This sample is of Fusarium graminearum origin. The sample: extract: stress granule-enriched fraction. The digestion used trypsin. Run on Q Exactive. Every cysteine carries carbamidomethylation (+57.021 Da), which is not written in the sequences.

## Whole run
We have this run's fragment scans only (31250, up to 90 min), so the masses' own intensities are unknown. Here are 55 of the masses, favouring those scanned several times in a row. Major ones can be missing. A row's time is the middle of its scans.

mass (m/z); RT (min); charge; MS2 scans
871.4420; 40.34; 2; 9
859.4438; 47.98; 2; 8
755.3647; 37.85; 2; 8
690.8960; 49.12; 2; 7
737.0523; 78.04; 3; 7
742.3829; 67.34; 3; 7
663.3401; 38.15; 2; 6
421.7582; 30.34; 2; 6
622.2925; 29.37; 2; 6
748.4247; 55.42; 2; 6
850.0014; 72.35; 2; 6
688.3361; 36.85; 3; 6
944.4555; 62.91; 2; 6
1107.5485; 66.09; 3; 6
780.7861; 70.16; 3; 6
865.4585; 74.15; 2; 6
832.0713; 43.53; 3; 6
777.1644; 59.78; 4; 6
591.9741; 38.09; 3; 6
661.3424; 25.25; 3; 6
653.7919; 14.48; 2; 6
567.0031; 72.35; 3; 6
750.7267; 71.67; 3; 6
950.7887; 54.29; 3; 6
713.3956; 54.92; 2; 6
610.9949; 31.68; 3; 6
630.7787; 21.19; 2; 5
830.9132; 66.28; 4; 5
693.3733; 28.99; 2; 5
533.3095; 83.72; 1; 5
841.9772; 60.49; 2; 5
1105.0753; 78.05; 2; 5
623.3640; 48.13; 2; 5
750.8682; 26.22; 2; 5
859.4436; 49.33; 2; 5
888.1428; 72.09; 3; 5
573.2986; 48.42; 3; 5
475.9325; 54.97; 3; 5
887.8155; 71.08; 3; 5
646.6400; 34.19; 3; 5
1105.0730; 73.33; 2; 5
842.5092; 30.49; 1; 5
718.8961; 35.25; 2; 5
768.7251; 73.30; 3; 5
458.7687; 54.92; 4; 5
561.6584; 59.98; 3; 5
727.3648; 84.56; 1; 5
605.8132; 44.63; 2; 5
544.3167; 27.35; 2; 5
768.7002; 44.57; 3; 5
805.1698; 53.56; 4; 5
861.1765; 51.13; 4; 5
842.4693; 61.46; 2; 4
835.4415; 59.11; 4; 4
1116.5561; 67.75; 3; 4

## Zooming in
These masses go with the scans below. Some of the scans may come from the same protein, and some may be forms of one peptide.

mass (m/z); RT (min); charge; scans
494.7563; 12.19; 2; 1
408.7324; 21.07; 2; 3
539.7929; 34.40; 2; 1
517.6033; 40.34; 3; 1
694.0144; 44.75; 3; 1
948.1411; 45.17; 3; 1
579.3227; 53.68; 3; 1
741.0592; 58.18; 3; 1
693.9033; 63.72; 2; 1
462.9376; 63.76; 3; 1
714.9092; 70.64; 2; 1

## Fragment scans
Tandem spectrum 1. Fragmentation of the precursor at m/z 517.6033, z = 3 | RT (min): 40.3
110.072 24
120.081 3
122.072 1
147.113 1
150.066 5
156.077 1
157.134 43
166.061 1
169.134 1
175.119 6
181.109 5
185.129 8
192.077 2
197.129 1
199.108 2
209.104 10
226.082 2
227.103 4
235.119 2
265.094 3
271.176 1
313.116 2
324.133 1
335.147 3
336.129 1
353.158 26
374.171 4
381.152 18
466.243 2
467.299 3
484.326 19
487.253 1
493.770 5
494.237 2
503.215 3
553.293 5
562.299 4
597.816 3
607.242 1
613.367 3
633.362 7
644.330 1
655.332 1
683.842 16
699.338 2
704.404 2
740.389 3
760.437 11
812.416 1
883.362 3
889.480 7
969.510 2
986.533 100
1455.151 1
Hits:
1. ALGDAHPEFEPVIR [0.99]
Peak annotations:
y1+ +R	175.119
y4+ +PVI	484.326
y5+ +E	613.367
y6+ +F	760.437
y7+ +E	889.480
y8+ +P	986.533
y8++	493.770
y9++ +H	562.299
y10++ +A	597.816
y11++ +D	655.332
y12++ +G	683.842
y13++ +L	740.389
b2+ +AL	185.129
y2-NH3+	271.176
y4-NH3+	467.299
y8-NH3+	969.510
y9-H2O++	553.293
a2+	157.134
internal PV-CO	169.134
internal AH-CO	181.109
internal PV	197.129
internal PE-CO	199.108
internal AH	209.104
internal PE	227.103
internal HP	235.119
internal DAH	324.133
internal PEF	374.171
internal GDAH	381.152
internal PEFE	503.215
internal PEFEPV	699.338
imm. H	110.072
imm. F	120.081

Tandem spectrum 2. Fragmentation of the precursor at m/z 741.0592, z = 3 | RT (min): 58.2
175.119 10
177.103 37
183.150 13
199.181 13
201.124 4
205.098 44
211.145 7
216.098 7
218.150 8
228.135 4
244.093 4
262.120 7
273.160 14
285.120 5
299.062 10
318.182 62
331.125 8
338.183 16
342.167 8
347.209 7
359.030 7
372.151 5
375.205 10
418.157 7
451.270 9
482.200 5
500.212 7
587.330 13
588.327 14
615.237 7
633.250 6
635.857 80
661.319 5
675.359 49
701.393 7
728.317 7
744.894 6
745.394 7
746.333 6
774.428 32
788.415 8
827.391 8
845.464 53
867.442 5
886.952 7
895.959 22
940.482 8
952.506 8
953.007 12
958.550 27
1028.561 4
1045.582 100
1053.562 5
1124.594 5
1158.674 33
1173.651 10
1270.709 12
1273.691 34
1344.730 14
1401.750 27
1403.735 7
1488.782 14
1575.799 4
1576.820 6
Hits:
1. GFIIGGTSSGADISLAVSHLYR [0.99]
Peak annotations:
y1+ +R	175.119
y2+ +Y	338.183
y3+ +L	451.270
y4+ +H	588.327
y5+ +S	675.359
y6+ +V	774.428
y7+ +A	845.464
y8+ +L	958.550
y9+ +S	1045.582
y10+ +I	1158.674
y11+ +D	1273.691
y12+ +A	1344.730
y13+ +G	1401.750
y14+ +S	1488.782
y14++	744.894
y15++ +S	788.415
y17++ +GT	867.442
y18++ +G	895.959
y19++ +I	952.506
b2+ +GF	205.098
b3+ +I	318.182
y9-NH3+	1028.561
y18-H2O++	886.952
a2+	177.103
internal IS	201.124
internal GGT	216.098
internal IGG	228.135
internal GAD	244.093
internal SGAD	331.125
y14++ isotope	745.394
y19++ isotope	953.007

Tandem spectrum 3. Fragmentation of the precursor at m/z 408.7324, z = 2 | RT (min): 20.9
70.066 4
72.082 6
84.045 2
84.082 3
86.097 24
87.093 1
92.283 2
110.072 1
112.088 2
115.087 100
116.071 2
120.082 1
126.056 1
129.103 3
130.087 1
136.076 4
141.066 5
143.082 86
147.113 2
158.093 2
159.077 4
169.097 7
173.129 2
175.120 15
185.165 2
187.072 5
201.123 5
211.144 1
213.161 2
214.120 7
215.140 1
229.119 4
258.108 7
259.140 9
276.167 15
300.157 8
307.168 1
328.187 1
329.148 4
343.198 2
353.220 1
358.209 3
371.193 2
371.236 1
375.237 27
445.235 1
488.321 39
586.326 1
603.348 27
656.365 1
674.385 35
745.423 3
Hits:
1. AAADLVTR [0.99]
Peak annotations:
y1+ +R	175.120
y2+ +T	276.167
y3+ +V	375.237
y4+ +L	488.321
y5+ +D	603.348
y6+ +A	674.385
y7+ +A	745.423
b2+ +AA	143.082
b3+ +A	214.120
b4+ +D	329.148
y1-NH3+	158.093
y2-NH3+	259.140
y3-NH3+	358.209
y5-NH3+	586.326
a2+	115.087
internal AD-CO	159.077
internal VT-CO	173.129
internal LV-CO	185.165
internal AD	187.072
internal VT	201.123
internal LV	213.161
internal DL	229.119
internal AAD	258.108
internal ADL	300.157
internal DLV	328.187
internal AADL	371.193
imm. V	72.082
imm. L/I	86.097
imm. R-NH3	112.088

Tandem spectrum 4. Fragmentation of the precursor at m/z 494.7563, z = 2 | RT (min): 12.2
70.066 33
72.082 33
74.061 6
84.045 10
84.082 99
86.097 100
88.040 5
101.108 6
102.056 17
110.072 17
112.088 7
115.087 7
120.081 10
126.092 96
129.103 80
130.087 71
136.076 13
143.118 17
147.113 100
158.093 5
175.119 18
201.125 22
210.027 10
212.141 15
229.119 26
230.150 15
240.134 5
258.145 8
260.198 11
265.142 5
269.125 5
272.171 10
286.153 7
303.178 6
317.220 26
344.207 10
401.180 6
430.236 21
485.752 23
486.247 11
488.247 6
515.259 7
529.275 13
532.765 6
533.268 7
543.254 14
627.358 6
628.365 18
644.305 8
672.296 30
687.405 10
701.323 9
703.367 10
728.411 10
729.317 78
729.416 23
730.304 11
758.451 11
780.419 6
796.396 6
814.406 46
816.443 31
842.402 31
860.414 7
Hits:
1. ERDAAEGLK [0.99]
Peak annotations:
y1+ +K	147.113
y2+ +L	260.198
y3+ +G	317.220
y7+	703.367
y8++ +R	430.236
b2+ +ER	286.153
b3+ +D	401.180
b5+ +AA	543.254
b6+ +E	672.296
b7+ +G	729.317
b8+ +L	842.402
y1-H2O+	129.103
y1-NH3+	130.087
b2-NH3+	269.125
a1+	102.056
a5+	515.259
a6+	644.305
a7+	701.323
a8+	814.406
parent-H2O++	485.752
parent-NH3++	486.247
imm. E-H2O	84.045
imm. K-NH3	84.082
imm. L/I	86.097
imm. D	88.040
imm. K	101.108
imm. R-NH3	112.088

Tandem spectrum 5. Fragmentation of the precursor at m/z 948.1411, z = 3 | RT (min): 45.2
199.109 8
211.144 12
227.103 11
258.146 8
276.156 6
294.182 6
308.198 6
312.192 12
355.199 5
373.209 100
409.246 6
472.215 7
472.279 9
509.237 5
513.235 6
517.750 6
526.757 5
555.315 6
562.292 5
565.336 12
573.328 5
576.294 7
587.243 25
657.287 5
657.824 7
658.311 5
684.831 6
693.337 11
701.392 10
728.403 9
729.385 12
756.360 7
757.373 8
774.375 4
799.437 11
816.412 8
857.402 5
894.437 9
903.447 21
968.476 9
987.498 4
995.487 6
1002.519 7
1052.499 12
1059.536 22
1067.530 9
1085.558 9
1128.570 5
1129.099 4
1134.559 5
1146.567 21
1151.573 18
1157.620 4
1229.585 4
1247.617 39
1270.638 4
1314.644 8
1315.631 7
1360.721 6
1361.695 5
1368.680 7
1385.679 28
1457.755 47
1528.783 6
Hits:
1. DNKNDPPLTGVYAPITSGVSDQTVPEK [0.99]
Peak annotations:
y2+ +EK	276.156
y3+ +P	373.209
y4+ +V	472.279
y5+ +T	573.328
y6+ +Q	701.392
y7+ +D	816.412
y8+ +S	903.447
y9+ +V	1002.519
y10+ +G	1059.536
y11+ +S	1146.567
y12+ +T	1247.617
y13+ +I	1360.721
y14+ +P	1457.755
y14++	729.385
y15+ +A	1528.783
b4+	472.215
b5+ +D	587.243
b8+ +PPL	894.437
b9+ +T	995.487
b10+ +G	1052.499
b10++	526.757
b11+ +V	1151.573
b11++	576.294
b12+ +Y	1314.644
b12++	657.824
b13+ +A	1385.679
b13++	693.337
y2-H2O+	258.146
y3-H2O+	355.199
y5-H2O+	555.315
y11-H2O+	1128.570
b10-H2O++	517.750
b11-NH3+	1134.559
b13-NH3++	684.831
internal PE-CO	199.109
internal PL	211.144
internal PE	227.103
internal PLT-H2O	294.182
internal PPL	308.198
internal PLT	312.192
internal PPLT	409.246
internal PPLTGV	565.336

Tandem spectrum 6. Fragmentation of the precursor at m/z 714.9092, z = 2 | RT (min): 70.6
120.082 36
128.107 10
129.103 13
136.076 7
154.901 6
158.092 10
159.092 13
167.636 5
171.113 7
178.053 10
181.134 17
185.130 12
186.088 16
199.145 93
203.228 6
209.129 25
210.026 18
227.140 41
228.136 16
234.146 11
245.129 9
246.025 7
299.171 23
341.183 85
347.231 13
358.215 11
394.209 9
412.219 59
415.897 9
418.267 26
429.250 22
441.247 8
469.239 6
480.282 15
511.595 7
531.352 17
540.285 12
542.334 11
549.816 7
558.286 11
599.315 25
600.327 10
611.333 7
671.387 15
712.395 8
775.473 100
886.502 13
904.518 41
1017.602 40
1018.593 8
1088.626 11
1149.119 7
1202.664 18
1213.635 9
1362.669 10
Hits:
1. [Acetyl]-ALNALEPFLALSK [0.85]
2. other [0.15]
Peak annotations:
y2+ +SK	234.146
y3+ +L	347.231
y4+ +A	418.267
y5+ +L	531.352
y7+ +PF	775.473
y8+ +E	904.518
y9+ +L	1017.602
y10+ +A	1088.626
b2+ +[Acetyl]-AL	227.140
b3+ +N	341.183
b4+ +A	412.219
y1-H2O+	129.103
y8-H2O+	886.502
b2-H2O+	209.129
b4-H2O+	394.209
a2+	199.145
internal NA-CO	158.092
internal AL	185.130
internal NA	186.088
internal LN	228.136
internal PF	245.129
internal LNA	299.171
internal PFL	358.215
internal PFLA	429.250
internal PFLAL	542.334
imm. F	120.082

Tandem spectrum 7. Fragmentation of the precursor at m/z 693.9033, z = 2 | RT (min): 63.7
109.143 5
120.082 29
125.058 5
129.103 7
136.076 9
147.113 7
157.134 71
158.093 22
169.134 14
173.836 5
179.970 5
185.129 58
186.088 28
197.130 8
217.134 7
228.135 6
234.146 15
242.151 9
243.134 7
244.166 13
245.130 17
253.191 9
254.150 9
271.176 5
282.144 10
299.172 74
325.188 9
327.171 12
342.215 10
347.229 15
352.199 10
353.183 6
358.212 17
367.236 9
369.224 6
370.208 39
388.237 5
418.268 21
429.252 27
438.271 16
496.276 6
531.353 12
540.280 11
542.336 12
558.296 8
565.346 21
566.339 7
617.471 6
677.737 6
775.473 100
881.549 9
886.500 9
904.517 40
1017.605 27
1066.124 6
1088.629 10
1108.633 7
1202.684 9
Relative to scan 6, the neutral mass is about 42.01 Da lighter. Recurring here: that scan's y2+, y3+, y4+, y5+, y7+, y8+, y9+ and y10+. Shifted by that mass: scan 6's b2+ to 185.129, b3+ to 299.172, b4+ to 370.208.
Hits:
1. ALNALEPFLALSK [0.99]
Peak annotations:
y1+ +K	147.113
y2+ +S	234.146
y3+ +L	347.229
y4+ +A	418.268
y5+ +L	531.353
y7+ +PF	775.473
y7++	388.237
y8+ +E	904.517
y9+ +L	1017.605
y10+ +A	1088.629
y11+ +N	1202.684
b2+ +AL	185.129
b3+ +N	299.172
b4+ +A	370.208
y1-H2O+	129.103
y8-H2O+	886.500
b3-NH3+	282.144
b4-H2O+	352.199
b4-NH3+	353.183
a2+	157.134
a3+	271.176
a4+	342.215
internal NA-CO	158.093
internal NA	186.088
internal PF-CO	217.134
internal LN	228.135
internal LE	243.134
internal PF	245.130
internal PFL	358.212
internal PFLA	429.252
internal PFLAL	542.336
imm. F	120.082

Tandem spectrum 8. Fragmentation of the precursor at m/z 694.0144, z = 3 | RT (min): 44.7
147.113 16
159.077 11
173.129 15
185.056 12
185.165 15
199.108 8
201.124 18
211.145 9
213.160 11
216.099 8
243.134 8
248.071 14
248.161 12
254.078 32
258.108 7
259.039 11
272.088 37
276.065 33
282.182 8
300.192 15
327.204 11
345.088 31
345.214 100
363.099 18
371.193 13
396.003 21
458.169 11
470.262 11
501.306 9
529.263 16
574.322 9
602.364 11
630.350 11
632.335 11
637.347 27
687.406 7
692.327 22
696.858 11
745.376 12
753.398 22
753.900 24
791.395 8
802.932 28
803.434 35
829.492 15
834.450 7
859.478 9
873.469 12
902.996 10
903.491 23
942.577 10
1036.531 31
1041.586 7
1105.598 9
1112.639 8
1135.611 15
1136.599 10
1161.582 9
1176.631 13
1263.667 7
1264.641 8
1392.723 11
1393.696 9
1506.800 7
Hits:
1. DCSIVLEQVYKDEGVPTK [0.99]
Peak annotations:
y1+ +K	147.113
y2+ +T	248.161
y3+ +P	345.214
y5+ +GV	501.306
y6+ +E	630.350
y7+ +D	745.376
y8+ +K	873.469
y9+ +Y	1036.531
y10+ +V	1135.611
y11+ +Q	1263.667
y11++	632.335
y12+ +E	1392.723
y12++	696.858
y13++ +L	753.398
y14++ +V	802.932
y15++ +I	859.478
y16++ +S	902.996
b2+ +DC	276.065
b3+ +S	363.099
y3-H2O+	327.204
b3-H2O+	345.088
b4-H2O+	458.169
a2+	248.071
internal SI-CO	173.129
internal IV-CO	185.165
internal PT	199.108
internal SI	201.124
internal IV	213.160
internal LE	243.134
internal EQ	258.108
internal SIV-H2O	282.182
internal SIV	300.192
internal LEQ	371.193
internal VLEQ	470.262
y13++ isotope	753.900
y14++ isotope	803.434

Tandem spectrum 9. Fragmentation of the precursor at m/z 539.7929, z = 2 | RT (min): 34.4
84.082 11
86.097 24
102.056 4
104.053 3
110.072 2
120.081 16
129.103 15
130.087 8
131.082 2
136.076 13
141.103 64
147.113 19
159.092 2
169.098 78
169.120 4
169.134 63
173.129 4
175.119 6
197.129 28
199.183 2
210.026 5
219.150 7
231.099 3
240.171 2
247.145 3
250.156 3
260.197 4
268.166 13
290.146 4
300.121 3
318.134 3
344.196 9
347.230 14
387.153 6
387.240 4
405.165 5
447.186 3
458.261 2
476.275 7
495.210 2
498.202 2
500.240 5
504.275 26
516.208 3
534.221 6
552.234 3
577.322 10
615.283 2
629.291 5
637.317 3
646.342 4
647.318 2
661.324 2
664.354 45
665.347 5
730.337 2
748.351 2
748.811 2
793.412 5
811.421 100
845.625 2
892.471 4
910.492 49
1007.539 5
Hits:
1. APVFSTESIK [0.99]
Peak annotations:
y1+ +K	147.113
y2+ +I	260.197
y3+ +S	347.230
y4+ +E	476.275
y5+ +T	577.322
y6+ +S	664.354
y7+ +F	811.421
y8+ +V	910.492
y9+ +P	1007.539
y9++	504.275
b2+ +AP	169.098
b3+ +V	268.166
y1-H2O+	129.103
y1-NH3+	130.087
y4-H2O+	458.261
y6-H2O+	646.342
y7-H2O+	793.412
b3-H2O+	250.156
a2+	141.103
a3+	240.171
internal PV-CO	169.134
internal PV	197.129
internal VF-CO	219.150
internal TE	231.099
internal VF	247.145
internal PVF	344.196
internal STES	405.165
internal PVFSTE	661.324
imm. K-NH3	84.082
imm. L/I	86.097
imm. E	102.056
imm. F	120.081

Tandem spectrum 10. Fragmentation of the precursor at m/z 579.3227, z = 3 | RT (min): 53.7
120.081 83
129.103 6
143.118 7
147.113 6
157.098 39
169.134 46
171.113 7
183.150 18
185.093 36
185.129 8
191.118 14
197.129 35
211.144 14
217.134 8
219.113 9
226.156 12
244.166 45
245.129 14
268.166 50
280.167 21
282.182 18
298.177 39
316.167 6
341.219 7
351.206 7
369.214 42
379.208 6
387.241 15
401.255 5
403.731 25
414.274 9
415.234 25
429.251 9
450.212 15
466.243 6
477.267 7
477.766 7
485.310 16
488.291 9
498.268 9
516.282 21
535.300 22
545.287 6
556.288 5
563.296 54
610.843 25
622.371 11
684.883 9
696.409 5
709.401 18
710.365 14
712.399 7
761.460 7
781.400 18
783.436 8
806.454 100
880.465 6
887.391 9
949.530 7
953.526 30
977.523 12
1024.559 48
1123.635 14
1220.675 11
Hits:
1. SPLAFPVAFPSHAGLPK [0.99]
Peak annotations:
y1+ +K	147.113
y2+ +P	244.166
y4+ +GL	414.274
y5+ +A	485.310
y6+ +H	622.371
y7+ +S	709.401
y8+ +P	806.454
y8++	403.731
y9+ +F	953.526
y9++	477.267
y10+ +A	1024.559
y11+ +V	1123.635
y12+ +P	1220.675
y12++	610.843
b2+ +SP	185.093
b3+ +L	298.177
b4+ +A	369.214
b5+ +F	516.282
b7+ +PV	712.399
b8+ +A	783.436
y1-H2O+	129.103
y2-H2O+	226.156
b3-H2O+	280.167
b4-H2O+	351.206
b5-H2O+	498.268
a2+	157.098
a4+	341.219
a5+	488.291
internal VA-CO	143.118
internal PV-CO	169.134
internal VA	171.113
internal PL-CO	183.150
internal LA	185.129
internal AF-CO	191.118
internal PV	197.129
internal PL	211.144
internal FP-CO	217.134
internal AF	219.113
internal FP	245.129
internal PVA	268.166
internal PLA	282.182
internal AFP	316.167
internal HAGL	379.208
internal AFPV	415.234
internal PLAF	429.251
internal PSHAG	450.212
internal PSHAGL	563.296
imm. F	120.081
y9++ isotope	477.766

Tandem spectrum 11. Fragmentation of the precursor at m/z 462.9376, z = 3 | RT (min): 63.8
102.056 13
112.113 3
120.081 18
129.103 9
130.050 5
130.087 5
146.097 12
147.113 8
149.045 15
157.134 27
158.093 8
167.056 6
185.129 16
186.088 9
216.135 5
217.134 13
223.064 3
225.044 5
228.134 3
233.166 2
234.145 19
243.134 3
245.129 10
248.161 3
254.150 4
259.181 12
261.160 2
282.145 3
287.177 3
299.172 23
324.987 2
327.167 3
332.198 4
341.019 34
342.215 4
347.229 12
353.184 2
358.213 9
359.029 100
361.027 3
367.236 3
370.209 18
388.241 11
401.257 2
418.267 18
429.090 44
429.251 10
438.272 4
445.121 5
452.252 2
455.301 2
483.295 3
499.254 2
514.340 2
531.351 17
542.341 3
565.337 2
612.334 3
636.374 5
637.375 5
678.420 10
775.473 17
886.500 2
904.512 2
Same neutral mass as scan 7, in a different charge state and at about the same time. The peaks in common include scan 7's y1+, y2+, y3+, y4+, y5+, y7+, y7++ and y8+.
Hits:
1. ALNALEPFLALSK [0.99]
Peak annotations:
y1+ +K	147.113
y2+ +S	234.145
y3+ +L	347.229
y4+ +A	418.267
y5+ +L	531.351
y6+ +F	678.420
y7+ +P	775.473
y7++	388.241
y8+ +E	904.512
b2+ +AL	185.129
b3+ +N	299.172
b4+ +A	370.209
b5+ +L	483.295
b6+ +E	612.334
y1-H2O+	129.103
y1-NH3+	130.087
y2-H2O+	216.135
y8-H2O+	886.500
b3-NH3+	282.145
b4-NH3+	353.184
a2+	157.134
a4+	342.215
a5+	455.301
internal FLA	332.198
internal PFL	358.213
internal PFLA	429.251
imm. E	102.056
imm. F	120.081

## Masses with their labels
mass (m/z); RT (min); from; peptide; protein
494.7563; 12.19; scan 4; ERDAAEGLK; Alpha/beta hydrolase fold-3 domain-containing protein (A0A2H3G2C8)
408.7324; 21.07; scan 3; AAADLVTR; PCI domain-containing protein (A0A2H3GEW2)
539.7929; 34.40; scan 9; APVFSTESIK; Alpha/beta hydrolase fold-3 domain-containing protein (A0A2H3G2C8)
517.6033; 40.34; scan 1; ALGDAHPEFEPVIR; Alpha/beta hydrolase fold-3 domain-containing protein (A0A2H3G2C8)
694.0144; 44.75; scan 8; DCSIVLEQVYKDEGVPTK; Alpha/beta hydrolase fold-3 domain-containing protein (A0A2H3G2C8)
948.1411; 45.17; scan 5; DNKNDPPLTGVYAPITSGVSDQTVPEK; Alpha/beta hydrolase fold-3 domain-containing protein (A0A2H3G2C8)
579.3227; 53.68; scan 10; SPLAFPVAFPSHAGLPK; Alpha/beta hydrolase fold-3 domain-containing protein (A0A2H3G2C8)
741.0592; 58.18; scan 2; GFIIGGTSSGADISLAVSHLYR; Alpha/beta hydrolase fold-3 domain-containing protein (A0A2H3G2C8)
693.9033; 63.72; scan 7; ALNALEPFLALSK; PCI domain-containing protein (A0A2H3GEW2)
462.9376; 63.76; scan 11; ALNALEPFLALSK; PCI domain-containing protein (A0A2H3GEW2)
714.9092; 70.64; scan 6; [Acetyl]-ALNALEPFLALSK; PCI domain-containing protein (A0A2H3GEW2)

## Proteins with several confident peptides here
- Scans 1, 2, 4, 5, 8, 9 and 10: 7 peptides of Alpha/beta hydrolase fold-3 domain-containing protein (FUG_LOCUS145494, A0A2H3G2C8, Gibberella zeae). These scans cover residues 9-22, 166-214, 228-237, 249-265, 278-295 and 320-328 of its 333 residues.
- Scans 3, 6, 7 and 11: 2 peptides of PCI domain-containing protein (FUG_LOCUS289731, A0A2H3GEW2, Gibberella zeae). These scans cover residues 6-18 and 25-32 of its 277 residues.